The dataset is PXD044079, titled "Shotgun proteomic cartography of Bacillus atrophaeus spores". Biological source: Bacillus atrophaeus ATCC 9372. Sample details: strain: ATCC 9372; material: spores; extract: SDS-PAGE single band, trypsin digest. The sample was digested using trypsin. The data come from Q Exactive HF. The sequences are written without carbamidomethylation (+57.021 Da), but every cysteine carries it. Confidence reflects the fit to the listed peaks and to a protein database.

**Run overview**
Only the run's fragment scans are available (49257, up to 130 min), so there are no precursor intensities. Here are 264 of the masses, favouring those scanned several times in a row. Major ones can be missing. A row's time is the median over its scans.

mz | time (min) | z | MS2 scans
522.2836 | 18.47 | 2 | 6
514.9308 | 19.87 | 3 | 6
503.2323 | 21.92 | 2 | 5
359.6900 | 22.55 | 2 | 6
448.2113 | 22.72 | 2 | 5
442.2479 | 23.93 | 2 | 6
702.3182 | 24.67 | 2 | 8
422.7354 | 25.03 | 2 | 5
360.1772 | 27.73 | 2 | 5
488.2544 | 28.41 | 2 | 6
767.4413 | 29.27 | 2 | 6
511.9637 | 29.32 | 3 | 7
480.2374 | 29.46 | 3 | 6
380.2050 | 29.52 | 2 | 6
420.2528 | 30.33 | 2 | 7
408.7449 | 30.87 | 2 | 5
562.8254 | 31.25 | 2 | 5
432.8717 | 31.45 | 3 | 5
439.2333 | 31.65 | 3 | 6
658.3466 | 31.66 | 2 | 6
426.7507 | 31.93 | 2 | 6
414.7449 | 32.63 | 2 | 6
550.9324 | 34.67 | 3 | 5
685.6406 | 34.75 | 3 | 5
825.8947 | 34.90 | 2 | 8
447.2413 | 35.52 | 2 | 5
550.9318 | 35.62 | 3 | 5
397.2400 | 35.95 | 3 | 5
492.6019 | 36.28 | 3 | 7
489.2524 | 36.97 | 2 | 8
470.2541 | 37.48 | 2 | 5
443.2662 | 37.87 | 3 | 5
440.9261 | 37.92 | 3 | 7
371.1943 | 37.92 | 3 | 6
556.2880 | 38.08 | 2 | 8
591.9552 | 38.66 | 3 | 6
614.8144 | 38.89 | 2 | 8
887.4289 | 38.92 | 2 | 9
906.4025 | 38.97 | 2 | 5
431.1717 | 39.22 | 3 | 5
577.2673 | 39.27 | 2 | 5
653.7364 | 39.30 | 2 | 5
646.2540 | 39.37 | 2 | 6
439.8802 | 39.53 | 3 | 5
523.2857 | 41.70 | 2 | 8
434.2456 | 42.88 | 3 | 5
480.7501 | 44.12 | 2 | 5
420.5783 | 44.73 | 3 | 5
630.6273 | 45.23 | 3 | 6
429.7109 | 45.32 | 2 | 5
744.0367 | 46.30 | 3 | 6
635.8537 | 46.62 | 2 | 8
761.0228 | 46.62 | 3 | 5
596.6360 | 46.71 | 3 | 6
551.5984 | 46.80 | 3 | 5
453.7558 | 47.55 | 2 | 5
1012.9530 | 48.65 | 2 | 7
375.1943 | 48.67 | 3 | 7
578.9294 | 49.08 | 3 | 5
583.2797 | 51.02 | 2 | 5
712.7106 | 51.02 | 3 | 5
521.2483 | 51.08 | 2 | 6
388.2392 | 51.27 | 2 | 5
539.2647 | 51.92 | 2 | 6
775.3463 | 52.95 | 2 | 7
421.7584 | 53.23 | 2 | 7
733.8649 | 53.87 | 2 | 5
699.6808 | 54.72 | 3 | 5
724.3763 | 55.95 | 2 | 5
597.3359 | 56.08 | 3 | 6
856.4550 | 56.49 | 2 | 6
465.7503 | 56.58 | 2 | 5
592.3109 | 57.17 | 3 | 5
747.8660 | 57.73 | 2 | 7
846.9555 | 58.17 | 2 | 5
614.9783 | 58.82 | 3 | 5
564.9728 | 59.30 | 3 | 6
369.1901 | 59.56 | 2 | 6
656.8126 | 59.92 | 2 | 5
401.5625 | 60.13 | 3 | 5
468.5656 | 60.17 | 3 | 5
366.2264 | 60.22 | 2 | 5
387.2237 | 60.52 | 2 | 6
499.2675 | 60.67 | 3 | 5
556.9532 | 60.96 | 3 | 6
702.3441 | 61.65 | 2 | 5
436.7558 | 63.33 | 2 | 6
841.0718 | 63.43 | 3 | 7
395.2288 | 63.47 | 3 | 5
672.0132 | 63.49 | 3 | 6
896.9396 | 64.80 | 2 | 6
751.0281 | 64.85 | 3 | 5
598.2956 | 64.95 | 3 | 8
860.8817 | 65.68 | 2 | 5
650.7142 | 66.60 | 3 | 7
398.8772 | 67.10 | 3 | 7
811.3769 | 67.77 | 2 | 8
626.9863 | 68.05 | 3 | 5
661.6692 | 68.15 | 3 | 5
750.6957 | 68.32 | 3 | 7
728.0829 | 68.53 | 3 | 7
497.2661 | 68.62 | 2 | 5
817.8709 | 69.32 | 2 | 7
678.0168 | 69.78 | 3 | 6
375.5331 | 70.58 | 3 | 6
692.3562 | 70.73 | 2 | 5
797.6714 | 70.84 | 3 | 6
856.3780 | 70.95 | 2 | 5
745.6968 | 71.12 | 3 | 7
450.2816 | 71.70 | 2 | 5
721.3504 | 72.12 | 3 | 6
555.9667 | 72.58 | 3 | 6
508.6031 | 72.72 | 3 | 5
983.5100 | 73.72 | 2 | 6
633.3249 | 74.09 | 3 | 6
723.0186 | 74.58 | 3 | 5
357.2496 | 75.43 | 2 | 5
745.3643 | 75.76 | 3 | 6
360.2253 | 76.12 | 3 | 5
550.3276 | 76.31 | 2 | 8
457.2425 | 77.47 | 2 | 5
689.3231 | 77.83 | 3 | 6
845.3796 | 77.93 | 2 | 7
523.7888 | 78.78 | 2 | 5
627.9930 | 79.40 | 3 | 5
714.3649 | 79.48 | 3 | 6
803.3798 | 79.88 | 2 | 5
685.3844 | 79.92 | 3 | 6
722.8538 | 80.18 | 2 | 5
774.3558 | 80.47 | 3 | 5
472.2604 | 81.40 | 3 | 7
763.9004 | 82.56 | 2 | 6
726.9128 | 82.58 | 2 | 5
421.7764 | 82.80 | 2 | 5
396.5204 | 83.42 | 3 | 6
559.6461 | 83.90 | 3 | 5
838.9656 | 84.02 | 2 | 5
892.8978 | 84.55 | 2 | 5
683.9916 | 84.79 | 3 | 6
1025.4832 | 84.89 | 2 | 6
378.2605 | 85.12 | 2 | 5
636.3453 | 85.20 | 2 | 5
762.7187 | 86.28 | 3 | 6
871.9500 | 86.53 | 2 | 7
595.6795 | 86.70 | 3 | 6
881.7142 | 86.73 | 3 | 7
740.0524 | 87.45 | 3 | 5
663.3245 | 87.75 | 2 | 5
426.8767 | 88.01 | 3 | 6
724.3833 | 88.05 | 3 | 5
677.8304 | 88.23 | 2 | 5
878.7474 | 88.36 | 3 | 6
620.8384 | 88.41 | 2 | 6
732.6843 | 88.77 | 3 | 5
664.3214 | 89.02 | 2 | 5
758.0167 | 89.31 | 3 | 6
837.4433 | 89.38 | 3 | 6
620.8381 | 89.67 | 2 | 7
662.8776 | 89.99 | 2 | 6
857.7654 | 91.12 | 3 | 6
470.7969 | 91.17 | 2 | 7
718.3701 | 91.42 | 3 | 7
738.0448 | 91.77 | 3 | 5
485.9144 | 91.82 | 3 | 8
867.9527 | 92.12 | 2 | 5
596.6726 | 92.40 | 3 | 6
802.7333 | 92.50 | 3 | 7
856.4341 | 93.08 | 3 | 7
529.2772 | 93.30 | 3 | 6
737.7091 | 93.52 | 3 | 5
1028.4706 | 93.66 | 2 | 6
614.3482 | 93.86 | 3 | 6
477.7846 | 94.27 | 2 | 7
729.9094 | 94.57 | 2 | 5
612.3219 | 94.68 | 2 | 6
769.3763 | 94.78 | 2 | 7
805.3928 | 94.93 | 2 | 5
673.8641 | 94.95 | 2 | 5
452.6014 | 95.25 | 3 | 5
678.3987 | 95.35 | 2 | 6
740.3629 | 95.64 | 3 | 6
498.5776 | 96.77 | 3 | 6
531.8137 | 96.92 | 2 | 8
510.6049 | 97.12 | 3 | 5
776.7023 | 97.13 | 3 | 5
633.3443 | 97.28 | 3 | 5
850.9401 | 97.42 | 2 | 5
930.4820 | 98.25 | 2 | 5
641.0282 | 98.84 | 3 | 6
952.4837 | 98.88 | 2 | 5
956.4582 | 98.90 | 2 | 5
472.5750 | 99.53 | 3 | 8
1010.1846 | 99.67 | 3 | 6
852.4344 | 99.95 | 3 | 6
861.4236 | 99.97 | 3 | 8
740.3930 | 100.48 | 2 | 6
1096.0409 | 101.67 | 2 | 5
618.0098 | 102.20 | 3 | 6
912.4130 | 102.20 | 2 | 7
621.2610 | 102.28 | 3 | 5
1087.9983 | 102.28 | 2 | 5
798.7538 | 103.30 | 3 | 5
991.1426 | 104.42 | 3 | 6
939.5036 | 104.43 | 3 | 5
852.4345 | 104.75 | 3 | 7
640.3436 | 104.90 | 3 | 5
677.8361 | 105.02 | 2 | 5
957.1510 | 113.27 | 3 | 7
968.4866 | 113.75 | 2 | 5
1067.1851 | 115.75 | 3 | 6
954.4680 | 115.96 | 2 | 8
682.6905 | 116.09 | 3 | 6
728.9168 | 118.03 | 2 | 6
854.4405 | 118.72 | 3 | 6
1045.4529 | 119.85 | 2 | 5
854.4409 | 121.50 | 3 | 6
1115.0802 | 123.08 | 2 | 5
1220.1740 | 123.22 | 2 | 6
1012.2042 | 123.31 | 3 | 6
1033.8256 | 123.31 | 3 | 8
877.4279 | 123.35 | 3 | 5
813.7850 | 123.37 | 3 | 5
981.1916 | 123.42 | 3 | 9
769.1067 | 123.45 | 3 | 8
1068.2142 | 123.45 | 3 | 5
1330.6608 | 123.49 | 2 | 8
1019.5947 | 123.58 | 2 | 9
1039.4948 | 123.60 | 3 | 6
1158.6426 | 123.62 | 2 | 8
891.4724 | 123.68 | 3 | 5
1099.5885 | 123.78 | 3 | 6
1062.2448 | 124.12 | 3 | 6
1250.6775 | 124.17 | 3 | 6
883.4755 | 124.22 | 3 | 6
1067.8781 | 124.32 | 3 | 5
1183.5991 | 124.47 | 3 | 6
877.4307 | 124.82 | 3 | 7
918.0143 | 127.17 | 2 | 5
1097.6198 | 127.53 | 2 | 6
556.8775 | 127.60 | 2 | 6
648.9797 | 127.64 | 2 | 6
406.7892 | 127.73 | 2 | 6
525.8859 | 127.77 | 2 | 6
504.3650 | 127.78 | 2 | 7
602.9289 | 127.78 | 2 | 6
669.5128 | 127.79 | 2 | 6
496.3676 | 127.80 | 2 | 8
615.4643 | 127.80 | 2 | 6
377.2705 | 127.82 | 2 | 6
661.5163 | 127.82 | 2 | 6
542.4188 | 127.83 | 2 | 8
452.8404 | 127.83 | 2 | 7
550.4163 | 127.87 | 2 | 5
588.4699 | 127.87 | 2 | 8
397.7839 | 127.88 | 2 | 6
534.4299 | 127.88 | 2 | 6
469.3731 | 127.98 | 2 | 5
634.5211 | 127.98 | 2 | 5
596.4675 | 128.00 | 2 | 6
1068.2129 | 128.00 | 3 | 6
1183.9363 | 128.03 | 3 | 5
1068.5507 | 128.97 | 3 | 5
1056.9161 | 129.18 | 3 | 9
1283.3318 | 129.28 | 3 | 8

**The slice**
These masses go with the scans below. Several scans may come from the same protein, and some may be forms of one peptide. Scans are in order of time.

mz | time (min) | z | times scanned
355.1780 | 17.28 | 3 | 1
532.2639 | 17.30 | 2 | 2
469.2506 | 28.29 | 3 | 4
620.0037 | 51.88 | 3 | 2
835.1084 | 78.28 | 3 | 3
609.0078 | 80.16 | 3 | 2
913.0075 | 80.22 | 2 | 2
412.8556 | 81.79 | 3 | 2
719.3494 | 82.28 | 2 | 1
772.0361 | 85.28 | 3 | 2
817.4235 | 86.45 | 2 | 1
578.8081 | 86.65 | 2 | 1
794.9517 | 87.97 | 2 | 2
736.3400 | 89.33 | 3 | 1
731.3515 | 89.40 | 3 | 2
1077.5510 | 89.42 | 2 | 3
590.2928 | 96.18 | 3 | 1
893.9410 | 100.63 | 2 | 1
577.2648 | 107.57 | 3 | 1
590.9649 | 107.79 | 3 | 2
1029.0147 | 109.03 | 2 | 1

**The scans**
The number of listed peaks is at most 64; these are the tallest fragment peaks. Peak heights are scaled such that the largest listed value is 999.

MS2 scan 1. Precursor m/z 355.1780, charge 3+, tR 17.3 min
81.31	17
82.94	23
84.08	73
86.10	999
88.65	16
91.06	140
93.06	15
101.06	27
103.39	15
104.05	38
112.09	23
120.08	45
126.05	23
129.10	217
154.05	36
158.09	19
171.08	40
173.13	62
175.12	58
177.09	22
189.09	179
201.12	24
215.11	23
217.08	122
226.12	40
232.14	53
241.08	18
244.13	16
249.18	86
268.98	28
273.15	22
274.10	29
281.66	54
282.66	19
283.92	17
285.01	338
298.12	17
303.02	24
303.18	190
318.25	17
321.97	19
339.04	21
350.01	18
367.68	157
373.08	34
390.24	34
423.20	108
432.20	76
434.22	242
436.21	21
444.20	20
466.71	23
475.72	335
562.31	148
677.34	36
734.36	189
Top hit: ISEGDKMAGR
Match confidence: 0.99
Other possibilities: n/a
From: DNA-directed RNA polymerase subunit beta (rpoB, A0ABM5M3Q1)
Peaks accounted for:
81.31	17	?
82.94	23	?
84.08	73	imm K-NH3
86.10	999	imm L/I
88.65	16	?
91.06	140	?
93.06	15	?
101.06	27	?
103.39	15	?
104.05	38	imm M
112.09	23	imm R-NH3
120.08	45	?
126.05	23	?
129.10	217	?
154.05	36	?
158.09	19	y1-NH3
171.08	40	?
173.13	62	a2
175.12	58	y1
177.09	22	?
189.09	179	int. SE-CO
201.12	24	b2
215.11	23	y2-NH3
217.08	122	int. SE
226.12	40	?
232.14	53	y2
241.08	18	?
244.13	16	?
249.18	86	?
268.98	28	?
273.15	22	y5-NH3++
274.10	29	int. SEG
281.66	54	y5++
282.66	19	?
283.92	17	?
285.01	338	?
298.12	17	?
303.02	24	?
303.18	190	y3
318.25	17	?
321.97	19	?
339.04	21	?
350.01	18	?
367.68	157	y7++
373.08	34	?
390.24	34	?
423.20	108	y8-H2O++
432.20	76	y8++
434.22	242	y4
436.21	21	?
444.20	20	?
466.71	23	y9-H2O++
475.72	335	y9++
562.31	148	y5
677.34	36	y6
734.36	189	y7

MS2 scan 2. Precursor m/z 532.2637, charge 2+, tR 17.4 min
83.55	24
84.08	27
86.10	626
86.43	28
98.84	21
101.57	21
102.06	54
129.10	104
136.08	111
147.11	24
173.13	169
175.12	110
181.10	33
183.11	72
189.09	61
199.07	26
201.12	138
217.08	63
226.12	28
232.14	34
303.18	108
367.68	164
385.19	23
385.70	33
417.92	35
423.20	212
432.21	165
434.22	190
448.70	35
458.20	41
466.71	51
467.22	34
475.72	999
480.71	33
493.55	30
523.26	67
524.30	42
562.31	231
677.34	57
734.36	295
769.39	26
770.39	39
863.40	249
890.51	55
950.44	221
Same neutral mass as scan 1, in a different charge state and at about the same time. The peaks in common include scan 1's y3, y4, y5, y6, y7, y7++, y8++ and y9++.
Top hit: ISEGDKMAGR
Match confidence: 0.99
Other possibilities: n/a
From: DNA-directed RNA polymerase subunit beta (rpoB, A0ABM5M3Q1)
Peaks accounted for:
83.55	24	?
84.08	27	imm K-NH3
86.10	626	imm L/I
86.43	28	?
98.84	21	?
101.57	21	?
102.06	54	imm E
129.10	104	?
136.08	111	?
147.11	24	?
173.13	169	a2
175.12	110	y1
181.10	33	?
183.11	72	b2-H2O
189.09	61	int. SE-CO
199.07	26	int. SE-H2O
201.12	138	b2
217.08	63	int. SE
226.12	28	?
232.14	34	y2
303.18	108	y3
367.68	164	y7++
385.19	23	?
385.70	33	?
417.92	35	?
423.20	212	y8-H2O++
432.21	165	y8++
434.22	190	y4
448.70	35	?
458.20	41	?
466.71	51	y9-H2O++
467.22	34	?
475.72	999	y9++
480.71	33	?
493.55	30	?
523.26	67	precursor-H2O++
524.30	42	?
562.31	231	y5
677.34	57	y6
734.36	295	y7
769.39	26	?
770.39	39	?
863.40	249	y8
890.51	55	?
950.44	221	y9

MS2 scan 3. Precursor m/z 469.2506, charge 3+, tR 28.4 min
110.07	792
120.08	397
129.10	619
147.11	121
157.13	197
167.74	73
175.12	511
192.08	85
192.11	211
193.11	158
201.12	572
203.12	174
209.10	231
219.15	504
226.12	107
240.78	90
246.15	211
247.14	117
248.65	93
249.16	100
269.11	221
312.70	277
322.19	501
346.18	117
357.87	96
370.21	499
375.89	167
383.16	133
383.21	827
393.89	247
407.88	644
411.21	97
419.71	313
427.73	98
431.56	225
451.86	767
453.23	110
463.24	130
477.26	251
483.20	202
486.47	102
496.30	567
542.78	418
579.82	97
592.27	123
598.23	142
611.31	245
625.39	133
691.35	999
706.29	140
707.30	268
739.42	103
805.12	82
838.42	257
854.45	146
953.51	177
Top hit: LAHMVDDKLHAR
Match confidence: 0.99
Other possibilities: n/a
From: DNA-directed RNA polymerase subunit beta (rpoB, A0ABM5M3Q1)
Peaks accounted for:
110.07	792	imm H
120.08	397	?
129.10	619	?
147.11	121	?
157.13	197	a2
167.74	73	?
175.12	511	y1
192.08	85	?
192.11	211	y3++
193.11	158	?
201.12	572	?
203.12	174	?
209.10	231	int. AH
219.15	504	?
226.12	107	?
240.78	90	?
246.15	211	y2
247.14	117	?
248.65	93	y4++
249.16	100	?
269.11	221	int. HM
312.70	277	y5++
322.19	501	b3
346.18	117	?
357.87	96	?
370.21	499	y6++
375.89	167	?
383.16	133	?
383.21	827	y3
393.89	247	?
407.88	644	y10+++
411.21	97	?
419.71	313	?
427.73	98	y7++
431.56	225	y11+++
451.86	767	?
453.23	110	?
463.24	130	?
477.26	251	y8++
483.20	202	int. HMVD
486.47	102	?
496.30	567	y4
542.78	418	y9++
579.82	97	?
592.27	123	?
598.23	142	?
611.31	245	y10++
625.39	133	?
691.35	999	?
706.29	140	?
707.30	268	?
739.42	103	y6
805.12	82	?
838.42	257	?
854.45	146	y7
953.51	177	y8

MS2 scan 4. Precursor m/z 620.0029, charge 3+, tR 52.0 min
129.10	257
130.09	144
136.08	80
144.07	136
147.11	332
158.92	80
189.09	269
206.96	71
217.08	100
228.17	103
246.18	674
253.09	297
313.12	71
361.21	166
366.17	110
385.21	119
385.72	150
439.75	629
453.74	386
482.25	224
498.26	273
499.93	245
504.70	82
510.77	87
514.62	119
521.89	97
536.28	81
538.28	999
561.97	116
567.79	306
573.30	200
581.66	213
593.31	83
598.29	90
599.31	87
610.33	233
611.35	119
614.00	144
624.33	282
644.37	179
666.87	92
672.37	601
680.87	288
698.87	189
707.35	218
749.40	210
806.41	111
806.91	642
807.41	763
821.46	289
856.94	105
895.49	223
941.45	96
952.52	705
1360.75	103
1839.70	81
Top hit: DTSLRVPHGGGGIIHDVK
Match confidence: 0.99
Other possibilities: n/a
From: DNA-directed RNA polymerase subunit beta (rpoB, A0ABM5M3Q1)
Peaks accounted for:
129.10	257	y1-H2O
130.09	144	y1-NH3
136.08	80	?
144.07	136	?
147.11	332	y1
158.92	80	?
189.09	269	a2
206.96	71	?
217.08	100	b2
228.17	103	y2-H2O
246.18	674	y2
253.09	297	int. HD
313.12	71	?
361.21	166	y3
366.17	110	int. IHD
385.21	119	b7++
385.72	150	?
439.75	629	y9-NH3++
453.74	386	b8++
482.25	224	b9++
498.26	273	y4
499.93	245	?
504.70	82	?
510.77	87	b10++
514.62	119	?
521.89	97	?
536.28	81	y11-H2O++
538.28	999	?
561.97	116	?
567.79	306	b12++
573.30	200	b5
581.66	213	y17+++
593.31	83	?
598.29	90	?
599.31	87	?
610.33	233	?
611.35	119	y5
614.00	144	precursor-H2O+++
624.33	282	b13++
644.37	179	a6
666.87	92	?
672.37	601	b6
680.87	288	b14++
698.87	189	?
707.35	218	?
749.40	210	b15++
806.41	111	?
806.91	642	b16++
807.41	763	b16++ M+1
821.46	289	y16++
856.94	105	?
895.49	223	y9
941.45	96	?
952.52	705	y10
1360.75	103	b14
1839.70	81	?

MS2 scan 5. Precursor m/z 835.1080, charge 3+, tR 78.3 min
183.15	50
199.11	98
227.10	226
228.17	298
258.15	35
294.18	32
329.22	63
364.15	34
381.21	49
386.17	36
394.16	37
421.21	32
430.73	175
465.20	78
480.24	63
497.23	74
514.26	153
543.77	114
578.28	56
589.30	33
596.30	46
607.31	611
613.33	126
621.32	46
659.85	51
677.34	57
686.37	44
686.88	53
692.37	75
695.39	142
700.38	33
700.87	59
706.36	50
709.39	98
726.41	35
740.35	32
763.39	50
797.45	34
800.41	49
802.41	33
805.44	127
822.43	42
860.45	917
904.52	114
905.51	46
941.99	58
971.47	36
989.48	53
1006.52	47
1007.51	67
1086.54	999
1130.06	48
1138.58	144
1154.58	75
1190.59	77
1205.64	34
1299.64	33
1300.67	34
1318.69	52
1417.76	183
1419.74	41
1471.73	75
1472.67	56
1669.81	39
Top hit: VKTYEAIVKGDNVPEPGVPESFK
Match confidence: 0.99
Other possibilities: n/a
From: DNA-directed RNA polymerase subunit beta (rpoB, A0ABM5M3Q1)
Peaks accounted for:
183.15	50	?
199.11	98	int. PE-CO
227.10	226	int. PE
228.17	298	b2
258.15	35	?
294.18	32	y2
329.22	63	b3
364.15	34	int. YEA
381.21	49	y3
386.17	36	int. GDNV
394.16	37	int. TYE
421.21	32	?
430.73	175	y8++
465.20	78	?
480.24	63	int. PEPGV
497.23	74	?
514.26	153	?
543.77	114	y10++
578.28	56	?
589.30	33	y5-H2O
596.30	46	?
607.31	611	y5
613.33	126	?
621.32	46	b5
659.85	51	b12++
677.34	57	?
686.37	44	?
686.88	53	?
692.37	75	b6
695.39	142	?
700.38	33	b13-H2O++
700.87	59	b13-NH3++
706.36	50	y6
709.39	98	b13++
726.41	35	?
740.35	32	?
763.39	50	y7
797.45	34	?
800.41	49	y15++
802.41	33	?
805.44	127	b7
822.43	42	b15++
860.45	917	y8
904.52	114	b8
905.51	46	?
941.99	58	y18++
971.47	36	y9-H2O
989.48	53	y9
1006.52	47	y19++
1007.51	67	?
1086.54	999	y10
1130.06	48	y21-NH3++
1138.58	144	y21++
1154.58	75	?
1190.59	77	?
1205.64	34	?
1299.64	33	y12
1300.67	34	b12-H2O
1318.69	52	b12
1417.76	183	b13
1419.74	41	?
1471.73	75	y14
1472.67	56	?
1669.81	39	?

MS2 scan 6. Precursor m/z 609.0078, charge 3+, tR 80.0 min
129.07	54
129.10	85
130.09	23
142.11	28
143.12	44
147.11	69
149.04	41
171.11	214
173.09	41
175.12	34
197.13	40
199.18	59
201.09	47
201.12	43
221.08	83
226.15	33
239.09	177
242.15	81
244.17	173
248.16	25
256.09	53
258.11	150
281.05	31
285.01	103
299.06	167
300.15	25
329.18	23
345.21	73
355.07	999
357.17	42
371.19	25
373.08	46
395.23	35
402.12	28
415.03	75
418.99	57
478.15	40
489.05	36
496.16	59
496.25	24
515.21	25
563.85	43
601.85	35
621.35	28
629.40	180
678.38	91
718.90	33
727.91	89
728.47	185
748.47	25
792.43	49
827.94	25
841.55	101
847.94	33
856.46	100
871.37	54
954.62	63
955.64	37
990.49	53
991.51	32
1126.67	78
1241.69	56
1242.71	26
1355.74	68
Top hit: IGAEVNDGDLLVGKVTPK
Match confidence: 0.99
Other possibilities: n/a
From: DNA-directed RNA polymerase subunit beta (rpoB, A0ABM5M3Q1)
Peaks accounted for:
129.07	54	?
129.10	85	y1-H2O
130.09	23	y1-NH3
142.11	28	?
143.12	44	a2
147.11	69	y1
149.04	41	?
171.11	214	b2
173.09	41	?
175.12	34	?
197.13	40	?
199.18	59	?
201.09	47	?
201.12	43	?
221.08	83	?
226.15	33	y2-H2O
239.09	177	?
242.15	81	b3
244.17	173	y2
248.16	25	?
256.09	53	?
258.11	150	int. GAE
281.05	31	?
285.01	103	?
299.06	167	?
300.15	25	int. AEV
329.18	23	?
345.21	73	y3
355.07	999	?
357.17	42	int. GAEV
371.19	25	b4
373.08	46	?
395.23	35	?
402.12	28	int. NDGD
415.03	75	?
418.99	57	?
478.15	40	?
489.05	36	?
496.16	59	?
496.25	24	?
515.21	25	?
563.85	43	y11++
601.85	35	?
621.35	28	y12++
629.40	180	y6
678.38	91	y13++
718.90	33	y14-H2O++
727.91	89	y14++
728.47	185	y7
748.47	25	?
792.43	49	y15++
827.94	25	y16++
841.55	101	y8
847.94	33	y17-NH3++
856.46	100	y17++
871.37	54	b9
954.62	63	y9
955.64	37	?
990.49	53	?
991.51	32	?
1126.67	78	y11
1241.69	56	y12
1242.71	26	?
1355.74	68	y13

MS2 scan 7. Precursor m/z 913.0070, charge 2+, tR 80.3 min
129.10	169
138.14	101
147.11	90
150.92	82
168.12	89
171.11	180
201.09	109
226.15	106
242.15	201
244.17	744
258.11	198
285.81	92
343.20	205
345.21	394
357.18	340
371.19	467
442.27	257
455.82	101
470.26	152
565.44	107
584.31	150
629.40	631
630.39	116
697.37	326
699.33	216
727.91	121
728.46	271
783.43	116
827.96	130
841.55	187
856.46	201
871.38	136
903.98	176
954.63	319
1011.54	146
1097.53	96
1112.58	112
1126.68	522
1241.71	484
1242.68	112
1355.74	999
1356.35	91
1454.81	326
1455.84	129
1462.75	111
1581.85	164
The same neutral mass as scan 6, at another charge and at about the same time. Shared peaks include scan 6's y8, y9, y11, y12, y13, y14++, y16++ and y17++.
Top hit: IGAEVNDGDLLVGKVTPK
Match confidence: 0.99
Other possibilities: n/a
From: DNA-directed RNA polymerase subunit beta (rpoB, A0ABM5M3Q1)
Peaks accounted for:
129.10	169	y1-H2O
138.14	101	?
147.11	90	y1
150.92	82	?
168.12	89	?
171.11	180	b2
201.09	109	int. AE
226.15	106	y2-H2O
242.15	201	b3
244.17	744	y2
258.11	198	int. GAE
285.81	92	?
343.20	205	?
345.21	394	y3
357.18	340	int. GAEV
371.19	467	b4
442.27	257	a5
455.82	101	?
470.26	152	b5
565.44	107	?
584.31	150	b6
629.40	631	y6
630.39	116	?
697.37	326	?
699.33	216	b7
727.91	121	y14++
728.46	271	y7
783.43	116	y15-H2O++
827.96	130	y16++
841.55	187	y8
856.46	201	y17++
871.38	136	b9
903.98	176	?
954.63	319	y9
1011.54	146	?
1097.53	96	b11
1112.58	112	?
1126.68	522	y11
1241.71	484	y12
1242.68	112	?
1355.74	999	y13
1356.35	91	?
1454.81	326	y14
1455.84	129	?
1462.75	111	?
1581.85	164	b16

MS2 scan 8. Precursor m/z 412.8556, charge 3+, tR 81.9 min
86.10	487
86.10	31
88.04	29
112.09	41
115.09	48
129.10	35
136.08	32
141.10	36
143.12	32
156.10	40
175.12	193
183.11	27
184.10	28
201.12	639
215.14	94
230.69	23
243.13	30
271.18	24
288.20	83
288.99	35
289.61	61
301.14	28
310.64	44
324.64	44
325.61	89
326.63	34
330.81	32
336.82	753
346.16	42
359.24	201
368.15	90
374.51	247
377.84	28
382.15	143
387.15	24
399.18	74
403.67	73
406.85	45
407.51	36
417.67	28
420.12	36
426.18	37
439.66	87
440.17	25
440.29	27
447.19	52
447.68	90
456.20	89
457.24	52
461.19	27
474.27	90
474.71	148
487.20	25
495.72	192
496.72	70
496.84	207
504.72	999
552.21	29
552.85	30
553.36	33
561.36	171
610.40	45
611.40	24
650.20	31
Top hit: DIPNVGEDALR plus a calcium ion in place of two protons (+37.947 Da), site not determined
Match confidence: 0.90
Other possibilities: n/a
From: DNA-directed RNA polymerase subunit beta (rpoB, A0ABM5M3Q1)
Peaks accounted for:
86.10	487	imm L/I
86.10	31	?
88.04	29	a1
112.09	41	imm R-NH3
115.09	48	?
129.10	35	?
136.08	32	?
141.10	36	?
143.12	32	?
156.10	40	?
175.12	193	y1
183.11	27	?
184.10	28	?
201.12	639	a2
215.14	94	?
230.69	23	?
243.13	30	?
271.18	24	y2-NH3
288.20	83	y2
288.99	35	?
289.61	61	?
301.14	28	?
310.64	44	?
324.64	44	?
325.61	89	?
326.63	34	?
330.81	32	?
336.82	753	y9+++
346.16	42	?
359.24	201	y3
368.15	90	?
374.51	247	y10+++
377.84	28	?
382.15	143	?
387.15	24	?
399.18	74	y7++
403.67	73	?
406.85	45	precursor-H2O+++
407.51	36	?
417.67	28	?
420.12	36	?
426.18	37	?
439.66	87	?
440.17	25	?
440.29	27	?
447.19	52	y8-H2O++
447.68	90	y8-NH3++
456.20	89	y8++
457.24	52	y4-NH3
461.19	27	?
474.27	90	y4
474.71	148	?
487.20	25	?
495.72	192	y9-H2O++
496.72	70	?
496.84	207	?
504.72	999	y9++
552.21	29	?
552.85	30	?
553.36	33	?
561.36	171	?
610.40	45	?
611.40	24	?
650.20	31	int. PNVGE[Cation:Ca]D

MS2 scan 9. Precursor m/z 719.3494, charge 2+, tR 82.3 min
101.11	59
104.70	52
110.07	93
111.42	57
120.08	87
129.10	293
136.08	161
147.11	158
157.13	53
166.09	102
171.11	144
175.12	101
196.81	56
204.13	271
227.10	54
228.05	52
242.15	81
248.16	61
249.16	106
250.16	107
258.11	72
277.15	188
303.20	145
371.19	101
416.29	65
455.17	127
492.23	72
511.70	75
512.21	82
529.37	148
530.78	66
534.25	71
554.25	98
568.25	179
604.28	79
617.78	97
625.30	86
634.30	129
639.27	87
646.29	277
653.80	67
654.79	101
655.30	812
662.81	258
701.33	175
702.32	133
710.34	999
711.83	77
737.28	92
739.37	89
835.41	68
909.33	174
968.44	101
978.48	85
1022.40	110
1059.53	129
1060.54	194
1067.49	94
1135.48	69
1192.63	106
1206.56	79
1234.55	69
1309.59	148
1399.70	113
Compared with scan 7, the neutral mass is about 387.32 Da lighter. Shared peaks include that scan's b2, b3, b4 and y1. Moved by the same mass, divided by the ion's charge: scan 7's y13 to 968.44 (y9 here), y14 to 1067.49 (y10 here), y14++ to 534.25 (y10++ here), y16++ to 634.30 (y12++ here), y17++ to 662.81 (y13++ here).
Top hit: IGAEVNDGDLLVGK, carrying a calcium ion in place of two protons (+37.947 Da) at an undetermined site
Match confidence: 0.90
Other possibilities: n/a
From: DNA-directed RNA polymerase subunit beta (rpoB, A0ABM5M3Q1)
Peaks accounted for:
101.11	59	imm K
104.70	52	?
110.07	93	?
111.42	57	?
120.08	87	?
129.10	293	y1-H2O
136.08	161	?
147.11	158	y1
157.13	53	?
166.09	102	?
171.11	144	b2
175.12	101	?
196.81	56	?
204.13	271	y2
227.10	54	?
228.05	52	?
242.15	81	b3
248.16	61	?
249.16	106	?
250.16	107	?
258.11	72	int. GAE
277.15	188	?
303.20	145	y3
371.19	101	b4
416.29	65	y4
455.17	127	?
492.23	72	?
511.70	75	?
512.21	82	?
529.37	148	y5
530.78	66	?
534.25	71	y10++
554.25	98	?
568.25	179	?
604.28	79	?
617.78	97	?
625.30	86	y12-H2O++
634.30	129	y12++
639.27	87	?
646.29	277	?
653.80	67	y13-H2O++
654.79	101	?
655.30	812	?
662.81	258	y13++
701.33	175	?
702.32	133	?
710.34	999	precursor-H2O++
711.83	77	?
737.28	92	b7
739.37	89	?
835.41	68	?
909.33	174	b9
968.44	101	y9
978.48	85	?
1022.40	110	b10
1059.53	129	?
1060.54	194	?
1067.49	94	y10
1135.48	69	b11
1192.63	106	?
1206.56	79	a12
1234.55	69	b12
1309.59	148	?
1399.70	113	?

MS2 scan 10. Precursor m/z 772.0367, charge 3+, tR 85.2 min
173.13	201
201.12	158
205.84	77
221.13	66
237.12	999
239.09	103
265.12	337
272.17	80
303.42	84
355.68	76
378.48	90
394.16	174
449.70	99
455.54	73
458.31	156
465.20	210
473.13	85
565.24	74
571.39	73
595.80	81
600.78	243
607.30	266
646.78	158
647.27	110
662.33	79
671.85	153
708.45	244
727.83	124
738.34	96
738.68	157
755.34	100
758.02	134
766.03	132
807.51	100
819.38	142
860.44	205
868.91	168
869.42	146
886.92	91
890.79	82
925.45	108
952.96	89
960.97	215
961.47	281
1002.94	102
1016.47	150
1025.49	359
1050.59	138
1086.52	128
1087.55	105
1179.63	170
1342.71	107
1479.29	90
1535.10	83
Top hit: TYEAIVKGDNVPEPGVPESFK and a calcium ion in place of two protons (+37.947 Da), position not fixed by the fragments
Match confidence: 0.40
Other possibilities: n/a
From: DNA-directed RNA polymerase subunit beta (rpoB, A0ABM5M3Q1), if the peptide is right
Peaks accounted for:
173.13	201	?
201.12	158	?
205.84	77	?
221.13	66	?
237.12	999	a2
239.09	103	?
265.12	337	b2
272.17	80	?
303.42	84	?
355.68	76	?
378.48	90	?
394.16	174	b3
449.70	99	?
455.54	73	?
458.31	156	?
465.20	210	b4
473.13	85	?
565.24	74	?
571.39	73	?
595.80	81	b11++
600.78	243	?
607.30	266	y5
646.78	158	?
647.27	110	?
662.33	79	?
671.85	153	?
708.45	244	?
727.83	124	b13++
738.34	96	?
738.68	157	?
755.34	100	y14++
758.02	134	?
766.03	132	precursor-H2O+++
807.51	100	?
819.38	142	y15++
860.44	205	y8
868.91	168	y16++
869.42	146	?
886.92	91	?
890.79	82	?
925.45	108	y17++
952.96	89	?
960.97	215	y18++
961.47	281	y18++ M+1
1002.94	102	?
1016.47	150	y19-H2O++
1025.49	359	y19++
1050.59	138	?
1086.52	128	?
1087.55	105	?
1179.63	170	?
1342.71	107	?
1479.29	90	?
1535.10	83	?

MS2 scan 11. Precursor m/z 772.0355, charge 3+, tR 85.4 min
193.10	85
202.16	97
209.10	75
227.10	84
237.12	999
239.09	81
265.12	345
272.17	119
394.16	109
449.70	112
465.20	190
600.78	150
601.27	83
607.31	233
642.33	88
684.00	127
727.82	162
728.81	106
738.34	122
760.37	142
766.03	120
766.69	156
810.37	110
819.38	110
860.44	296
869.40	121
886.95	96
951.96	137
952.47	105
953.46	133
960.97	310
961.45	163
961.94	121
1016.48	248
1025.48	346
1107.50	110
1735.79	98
Top hit: TYEAIVKGDNVPEPGVPESFK with a calcium ion in place of two protons (+37.947 Da); the site is not settled
Match confidence: 0.40
Other possibilities: n/a
From: DNA-directed RNA polymerase subunit beta (rpoB, A0ABM5M3Q1), if the peptide is right
Peaks accounted for:
193.10	85	?
202.16	97	?
209.10	75	?
227.10	84	int. PE
237.12	999	a2
239.09	81	?
265.12	345	b2
272.17	119	?
394.16	109	b3
449.70	112	?
465.20	190	b4
600.78	150	?
601.27	83	?
607.31	233	y5
642.33	88	?
684.00	127	y19+++
727.82	162	b13++
728.81	106	?
738.34	122	?
760.37	142	?
766.03	120	precursor-H2O+++
766.69	156	?
810.37	110	y15-H2O++
819.38	110	y15++
860.44	296	y8
869.40	121	?
886.95	96	?
951.96	137	y18-H2O++
952.47	105	y18-NH3++
953.46	133	?
960.97	310	y18++
961.45	163	?
961.94	121	?
1016.48	248	y19-H2O++
1025.48	346	y19++
1107.50	110	?
1735.79	98	?

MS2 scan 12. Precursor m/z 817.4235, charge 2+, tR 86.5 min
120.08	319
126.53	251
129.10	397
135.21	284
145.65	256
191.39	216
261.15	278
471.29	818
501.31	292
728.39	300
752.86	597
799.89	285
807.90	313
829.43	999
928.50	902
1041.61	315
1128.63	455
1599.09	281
Top hit: STGPYSLVTQ[Deamidated]QPLGGK
Match confidence: 0.50
Other possibilities: STGPYSLVTQQ[Deamidated]PLGGK 0.40
Positional isomers that this scan does not fully resolve.
From: DNA-directed RNA polymerase subunit beta (rpoB, A0ABM5M3Q1)
Peaks accounted for (best match):
120.08	319	?
126.53	251	?
129.10	397	y1-H2O
135.21	284	?
145.65	256	?
191.39	216	?
261.15	278	y3
471.29	818	y5
501.31	292	?
728.39	300	y7
752.86	597	?
799.89	285	?
807.90	313	?
829.43	999	y8
928.50	902	y9
1041.61	315	y10
1128.63	455	y11
1599.09	281	?

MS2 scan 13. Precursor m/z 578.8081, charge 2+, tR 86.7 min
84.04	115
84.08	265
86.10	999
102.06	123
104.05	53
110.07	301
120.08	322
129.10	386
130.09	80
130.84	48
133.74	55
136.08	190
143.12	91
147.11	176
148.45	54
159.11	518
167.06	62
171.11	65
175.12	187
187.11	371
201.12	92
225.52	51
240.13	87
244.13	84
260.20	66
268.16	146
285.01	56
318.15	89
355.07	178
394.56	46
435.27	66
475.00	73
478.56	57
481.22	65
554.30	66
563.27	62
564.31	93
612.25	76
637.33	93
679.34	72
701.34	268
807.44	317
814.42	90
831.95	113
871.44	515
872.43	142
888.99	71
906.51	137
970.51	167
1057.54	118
Top hit: VSVGIM[Oxidation]YMIK
Match confidence: 0.95
Other possibilities: n/a
From: DNA-directed RNA polymerase subunit beta (rpoB, A0ABM5M3Q1)
Peaks accounted for:
84.04	115	?
84.08	265	imm K-NH3
86.10	999	imm L/I
102.06	123	?
104.05	53	imm M
110.07	301	?
120.08	322	?
129.10	386	y1-H2O
130.09	80	y1-NH3
130.84	48	?
133.74	55	?
136.08	190	imm Y
143.12	91	int. GI-CO
147.11	176	y1
148.45	54	?
159.11	518	a2
167.06	62	?
171.11	65	int. GI
175.12	187	?
187.11	371	b2
201.12	92	?
225.52	51	?
240.13	87	?
244.13	84	int. SVG
260.20	66	y2
268.16	146	b3-H2O
285.01	56	?
318.15	89	int. GIM[Oxidation]
355.07	178	?
394.56	46	?
435.27	66	?
475.00	73	?
478.56	57	?
481.22	65	?
554.30	66	y4
563.27	62	?
564.31	93	?
612.25	76	?
637.33	93	y5-CH4SO
679.34	72	?
701.34	268	y5
807.44	317	y7-CH4SO
814.42	90	y6
831.95	113	?
871.44	515	y7
872.43	142	?
888.99	71	?
906.51	137	y8-CH4SO
970.51	167	y8
1057.54	118	y9

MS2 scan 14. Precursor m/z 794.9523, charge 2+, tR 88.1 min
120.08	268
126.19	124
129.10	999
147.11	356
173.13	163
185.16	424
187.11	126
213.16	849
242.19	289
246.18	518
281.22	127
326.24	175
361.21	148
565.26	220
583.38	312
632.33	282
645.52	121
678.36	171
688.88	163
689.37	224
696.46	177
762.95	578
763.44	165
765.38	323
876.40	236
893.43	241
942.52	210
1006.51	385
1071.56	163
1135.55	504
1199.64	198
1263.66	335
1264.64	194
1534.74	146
Top hit: VLIKELQSLGM[Oxidation]DVK
Match confidence: 0.99
Other possibilities: n/a
From: DNA-directed RNA polymerase subunit beta (rpoB, A0ABM5M3Q1)
Peaks accounted for:
120.08	268	?
126.19	124	?
129.10	999	y1-H2O
147.11	356	y1
173.13	163	?
185.16	424	a2
187.11	126	?
213.16	849	b2
242.19	289	int. IK
246.18	518	y2
281.22	127	?
326.24	175	b3
361.21	148	y3
565.26	220	y5
583.38	312	b5
632.33	282	y11++
645.52	121	?
678.36	171	y6
688.88	163	y12++
689.37	224	?
696.46	177	b6
762.95	578	precursor-CH4SO++
763.44	165	?
765.38	323	y7
876.40	236	y8-NH3
893.43	241	y8
942.52	210	y9-CH4SO
1006.51	385	y9
1071.56	163	y10-CH4SO
1135.55	504	y10
1199.64	198	?
1263.66	335	y11
1264.64	194	?
1534.74	146	?

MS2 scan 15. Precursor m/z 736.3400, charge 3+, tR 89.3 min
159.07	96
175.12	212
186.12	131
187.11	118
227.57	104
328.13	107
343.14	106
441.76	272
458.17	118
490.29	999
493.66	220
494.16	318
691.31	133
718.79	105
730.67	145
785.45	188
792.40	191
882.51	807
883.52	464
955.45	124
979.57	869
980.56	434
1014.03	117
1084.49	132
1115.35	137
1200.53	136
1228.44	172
Top hit: VFNREDGDELPPGVNQLVR with an iron(III) ion in place of three protons (+52.911 Da) (unlocalised)
Match confidence: 0.40
Other possibilities: n/a
From: DNA-directed RNA polymerase subunit beta (rpoB, A0ABM5M3Q1), if the peptide is right
Peaks accounted for:
159.07	96	?
175.12	212	y1
186.12	131	?
187.11	118	?
227.57	104	?
328.13	107	?
343.14	106	?
441.76	272	y8++
458.17	118	?
490.29	999	y9++
493.66	220	b8++
494.16	318	?
691.31	133	?
718.79	105	?
730.67	145	precursor-NH3+++
785.45	188	y7
792.40	191	?
882.51	807	y8
883.52	464	?
955.45	124	?
979.57	869	y9
980.56	434	?
1014.03	117	?
1084.49	132	?
1115.35	137	b9
1200.53	136	?
1228.44	172	b10

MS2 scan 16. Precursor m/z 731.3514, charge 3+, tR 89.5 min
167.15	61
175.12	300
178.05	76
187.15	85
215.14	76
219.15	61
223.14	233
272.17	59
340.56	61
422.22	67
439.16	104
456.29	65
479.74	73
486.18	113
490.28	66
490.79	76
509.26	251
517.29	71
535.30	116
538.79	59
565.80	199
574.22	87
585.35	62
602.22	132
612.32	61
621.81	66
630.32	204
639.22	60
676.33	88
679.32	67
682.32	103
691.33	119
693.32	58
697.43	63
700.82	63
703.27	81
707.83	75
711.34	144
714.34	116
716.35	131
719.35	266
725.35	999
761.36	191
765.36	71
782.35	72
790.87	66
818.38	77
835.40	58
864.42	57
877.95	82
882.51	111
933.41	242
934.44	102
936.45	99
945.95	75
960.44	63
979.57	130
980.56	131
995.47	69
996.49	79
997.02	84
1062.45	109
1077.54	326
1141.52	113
Top hit: no peptide assigned

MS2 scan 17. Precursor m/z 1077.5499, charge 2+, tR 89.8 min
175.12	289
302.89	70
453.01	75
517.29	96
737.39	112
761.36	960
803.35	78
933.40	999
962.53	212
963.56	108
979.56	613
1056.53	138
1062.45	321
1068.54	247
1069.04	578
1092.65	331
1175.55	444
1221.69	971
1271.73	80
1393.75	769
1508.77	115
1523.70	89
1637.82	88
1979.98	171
Top hit: VFNREDGDELPPGVNQLVR
Match confidence: 0.90
Other possibilities: n/a
From: DNA-directed RNA polymerase subunit beta (rpoB, A0ABM5M3Q1)
Peaks accounted for:
175.12	289	y1
302.89	70	?
453.01	75	?
517.29	96	b4
737.39	112	?
761.36	960	b6
803.35	78	?
933.40	999	b8
962.53	212	y9-NH3
963.56	108	?
979.56	613	y9
1056.53	138	?
1062.45	321	b9
1068.54	247	precursor-H2O++
1069.04	578	precursor-NH3++
1092.65	331	y10
1175.55	444	b10
1221.69	971	y11
1271.73	80	?
1393.75	769	y13
1508.77	115	y14
1523.70	89	?
1637.82	88	y15
1979.98	171	b18

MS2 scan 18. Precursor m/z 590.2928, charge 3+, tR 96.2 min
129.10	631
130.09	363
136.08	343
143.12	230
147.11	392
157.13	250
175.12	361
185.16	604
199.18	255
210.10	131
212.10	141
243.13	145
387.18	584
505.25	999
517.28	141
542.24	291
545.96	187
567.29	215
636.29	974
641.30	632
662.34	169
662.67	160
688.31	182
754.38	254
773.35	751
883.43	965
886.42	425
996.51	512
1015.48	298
Top hit: no reliable match

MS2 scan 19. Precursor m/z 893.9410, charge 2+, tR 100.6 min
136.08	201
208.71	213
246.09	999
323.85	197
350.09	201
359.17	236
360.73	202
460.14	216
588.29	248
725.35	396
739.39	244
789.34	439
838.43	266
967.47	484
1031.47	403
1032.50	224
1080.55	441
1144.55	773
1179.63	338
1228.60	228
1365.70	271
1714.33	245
Top hit: MNIGQVLELHM[Oxidation]GMAAR
Match confidence: 0.55
Other possibilities: MNIGQVLELHMGM[Oxidation]AAR 0.35
Positional isomers that this scan does not fully resolve.
From: DNA-directed RNA polymerase subunit beta (rpoB, A0ABM5M3Q1)
Peaks accounted for (best match):
136.08	201	?
208.71	213	?
246.09	999	b2
323.85	197	?
350.09	201	?
359.17	236	b3
360.73	202	?
460.14	216	?
588.29	248	?
725.35	396	y7-CH4SO
739.39	244	?
789.34	439	y7
838.43	266	y8-CH4SO
967.47	484	y9-CH4SO
1031.47	403	y9
1032.50	224	?
1080.55	441	y10-CH4SO
1144.55	773	y10
1179.63	338	y11-CH4SO
1228.60	228	?
1365.70	271	?
1714.33	245	?

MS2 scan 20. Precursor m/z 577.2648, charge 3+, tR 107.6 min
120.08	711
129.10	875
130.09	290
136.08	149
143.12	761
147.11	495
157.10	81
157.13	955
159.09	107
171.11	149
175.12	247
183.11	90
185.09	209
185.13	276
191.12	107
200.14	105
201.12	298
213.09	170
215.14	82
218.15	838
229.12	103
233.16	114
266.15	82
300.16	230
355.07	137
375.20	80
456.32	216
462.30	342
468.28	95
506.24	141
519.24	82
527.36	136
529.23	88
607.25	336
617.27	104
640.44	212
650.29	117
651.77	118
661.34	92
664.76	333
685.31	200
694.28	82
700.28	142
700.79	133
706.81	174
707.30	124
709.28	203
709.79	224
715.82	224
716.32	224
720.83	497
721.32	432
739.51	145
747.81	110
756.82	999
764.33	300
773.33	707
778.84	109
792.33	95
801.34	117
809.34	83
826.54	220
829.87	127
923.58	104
Top hit: no confident match
Seems to contain ions of: IDPSVLAPLVK [z=2] - y1 147.11, b2 229.12, y4 456.32, y5 527.36, y6 640.44, y7 739.51, y8 826.54

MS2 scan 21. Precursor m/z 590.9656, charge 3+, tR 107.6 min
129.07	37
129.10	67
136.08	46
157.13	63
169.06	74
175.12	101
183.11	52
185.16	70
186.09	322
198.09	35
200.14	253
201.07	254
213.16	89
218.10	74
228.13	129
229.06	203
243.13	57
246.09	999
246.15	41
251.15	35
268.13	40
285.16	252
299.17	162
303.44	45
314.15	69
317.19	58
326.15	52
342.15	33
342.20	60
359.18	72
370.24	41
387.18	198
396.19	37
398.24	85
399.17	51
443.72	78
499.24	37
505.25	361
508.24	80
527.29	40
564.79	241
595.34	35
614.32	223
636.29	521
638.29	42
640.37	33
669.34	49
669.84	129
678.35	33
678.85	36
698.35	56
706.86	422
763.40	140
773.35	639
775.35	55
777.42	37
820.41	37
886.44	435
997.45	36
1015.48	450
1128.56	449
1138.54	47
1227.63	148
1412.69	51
Top hit: MNIGQVLELHMGMAAR
Match confidence: 0.99
Other possibilities: n/a
From: DNA-directed RNA polymerase subunit beta (rpoB, A0ABM5M3Q1)
Peaks accounted for:
129.07	37	?
129.10	67	?
136.08	46	?
157.13	63	?
169.06	74	?
175.12	101	y1
183.11	52	?
185.16	70	int. VL-CO
186.09	322	int. GQ
198.09	35	?
200.14	253	int. NI-CO
201.07	254	?
213.16	89	int. VL
218.10	74	a2
228.13	129	int. NI
229.06	203	b2-NH3
243.13	57	int. LE
246.09	999	b2
246.15	41	y2
251.15	35	int. LH
268.13	40	?
285.16	252	int. NIG
299.17	162	int. IGQ
303.44	45	?
314.15	69	?
317.19	58	y3
326.15	52	?
342.15	33	b3-NH3
342.20	60	int. VLE
359.18	72	b3
370.24	41	?
387.18	198	y7++
396.19	37	?
398.24	85	int. IGQV
399.17	51	b4-NH3
443.72	78	y8++
499.24	37	y9-H2O++
505.25	361	y5
508.24	80	y9++
527.29	40	?
564.79	241	y10++
595.34	35	?
614.32	223	y11++
636.29	521	y6
638.29	42	?
640.37	33	?
669.34	49	y12-H2O++
669.84	129	y12-NH3++
678.35	33	y12++
678.85	36	y12++ M+1
698.35	56	y13-NH3++
706.86	422	y13++
763.40	140	y14++
773.35	639	y7
775.35	55	?
777.42	37	?
820.41	37	?
886.44	435	y8
997.45	36	?
1015.48	450	y9
1128.56	449	y10
1138.54	47	?
1227.63	148	y11
1412.69	51	?

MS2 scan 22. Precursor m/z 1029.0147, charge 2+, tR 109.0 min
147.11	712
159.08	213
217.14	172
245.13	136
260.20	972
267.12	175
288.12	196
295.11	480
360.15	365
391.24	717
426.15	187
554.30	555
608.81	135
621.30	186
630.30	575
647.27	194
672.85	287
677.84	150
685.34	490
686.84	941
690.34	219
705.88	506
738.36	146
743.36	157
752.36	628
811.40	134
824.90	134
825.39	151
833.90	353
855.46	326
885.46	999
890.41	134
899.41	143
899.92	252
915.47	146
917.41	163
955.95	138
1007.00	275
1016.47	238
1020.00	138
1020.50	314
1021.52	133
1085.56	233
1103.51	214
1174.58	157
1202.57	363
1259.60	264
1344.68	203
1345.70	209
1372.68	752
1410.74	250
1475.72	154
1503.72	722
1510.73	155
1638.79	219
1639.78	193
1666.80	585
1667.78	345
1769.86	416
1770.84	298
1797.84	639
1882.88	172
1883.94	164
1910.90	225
Against scan 13, the neutral mass is about 900.41 Da heavier. Recurring here: that scan's y1, y2 and y4.
Top hit: TGEPFDNRVSVGIMYMIK
Match confidence: 0.99
Other possibilities: n/a
From: DNA-directed RNA polymerase subunit beta (rpoB, A0ABM5M3Q1)
Peaks accounted for:
147.11	712	y1
159.08	213	b2
217.14	172	int. PF-CO
245.13	136	int. PF
260.20	972	y2
267.12	175	int. MY-CO
288.12	196	b3
295.11	480	int. MY
360.15	365	int. PFD
391.24	717	y3
426.15	187	int. MYM
554.30	555	y4
608.81	135	?
621.30	186	b12-H2O++
630.30	575	b12++
647.27	194	b6
672.85	287	?
677.84	150	b13-H2O++
685.34	490	y5
686.84	941	b13++
690.34	219	?
705.88	506	y12++
738.36	146	?
743.36	157	b14-H2O++
752.36	628	b14++
811.40	134	?
824.90	134	b15-H2O++
825.39	151	b15-NH3++
833.90	353	b15++
855.46	326	?
885.46	999	y15++
890.41	134	b16-H2O++
899.41	143	b16++
899.92	252	b16++ M+1
915.47	146	?
917.41	163	b8
955.95	138	b17++
1007.00	275	?
1016.47	238	b9
1020.00	138	precursor-H2O++
1020.50	314	precursor-NH3++
1021.52	133	?
1085.56	233	?
1103.51	214	b10
1174.58	157	a11
1202.57	363	b11
1259.60	264	b12
1344.68	203	a13
1345.70	209	a13 M+1
1372.68	752	b13
1410.74	250	y12
1475.72	154	a14
1503.72	722	b14
1510.73	155	?
1638.79	219	a15
1639.78	193	?
1666.80	585	b15
1667.78	345	?
1769.86	416	?
1770.84	298	?
1797.84	639	b16
1882.88	172	?
1883.94	164	?
1910.90	225	b17

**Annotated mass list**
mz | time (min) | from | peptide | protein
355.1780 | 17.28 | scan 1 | ISEGDKMAGR | rpoB
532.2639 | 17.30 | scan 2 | ISEGDKMAGR | rpoB
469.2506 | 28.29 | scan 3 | LAHMVDDKLHAR | rpoB
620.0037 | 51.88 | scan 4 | DTSLRVPHGGGGIIHDVK | rpoB
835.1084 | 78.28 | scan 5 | VKTYEAIVKGDNVPEPGVPESFK | rpoB
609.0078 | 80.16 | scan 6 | IGAEVNDGDLLVGKVTPK | rpoB
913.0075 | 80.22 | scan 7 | IGAEVNDGDLLVGKVTPK | rpoB
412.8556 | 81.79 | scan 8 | DIPNVGEDALR plus a calcium ion in place of two protons (+37.947 Da), site not determined | rpoB
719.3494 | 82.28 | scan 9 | IGAEVNDGDLLVGK plus a calcium ion in place of two protons (+37.947 Da), site not determined | rpoB
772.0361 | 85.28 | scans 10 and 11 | TYEAIVKGDNVPEPGVPESFK plus a calcium ion in place of two protons (+37.947 Da), site not determined (only a guess) | rpoB, if the peptide is right
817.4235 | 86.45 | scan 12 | STGPYSLVTQ[Deamidated]QPLGGK (site uncertain) | rpoB
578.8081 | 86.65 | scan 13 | VSVGIM[Oxidation]YMIK | rpoB
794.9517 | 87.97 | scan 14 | VLIKELQSLGM[Oxidation]DVK | rpoB
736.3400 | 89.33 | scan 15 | VFNREDGDELPPGVNQLVR and an iron(III) ion in place of three protons (+52.911 Da), position not fixed by the fragments (only a guess) | rpoB, if the peptide is right
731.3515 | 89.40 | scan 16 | unlabelled | -
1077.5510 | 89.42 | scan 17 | VFNREDGDELPPGVNQLVR | rpoB
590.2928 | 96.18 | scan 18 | unlabelled | -
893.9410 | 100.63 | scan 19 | MNIGQVLELHM[Oxidation]GMAAR (site uncertain) | rpoB
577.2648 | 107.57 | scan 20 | unlabelled | -
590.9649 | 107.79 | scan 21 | MNIGQVLELHMGMAAR | rpoB
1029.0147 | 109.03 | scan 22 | TGEPFDNRVSVGIMYMIK | rpoB

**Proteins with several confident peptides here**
- Scans 1, 2, 3, 4, 5, 6, 7, 8, 9, 12, 13, 14, 17, 19, 21 and 22: 13 peptides of DNA-directed RNA polymerase subunit beta (rpoB, A0ABM5M3Q1). These scans cover residues 812-822, 832-849, 874-910, 919-928, 966-981, 1022-1067 and 1107-1143 of its 1194 residues. Scans 10, 11 and 15 may belong here too.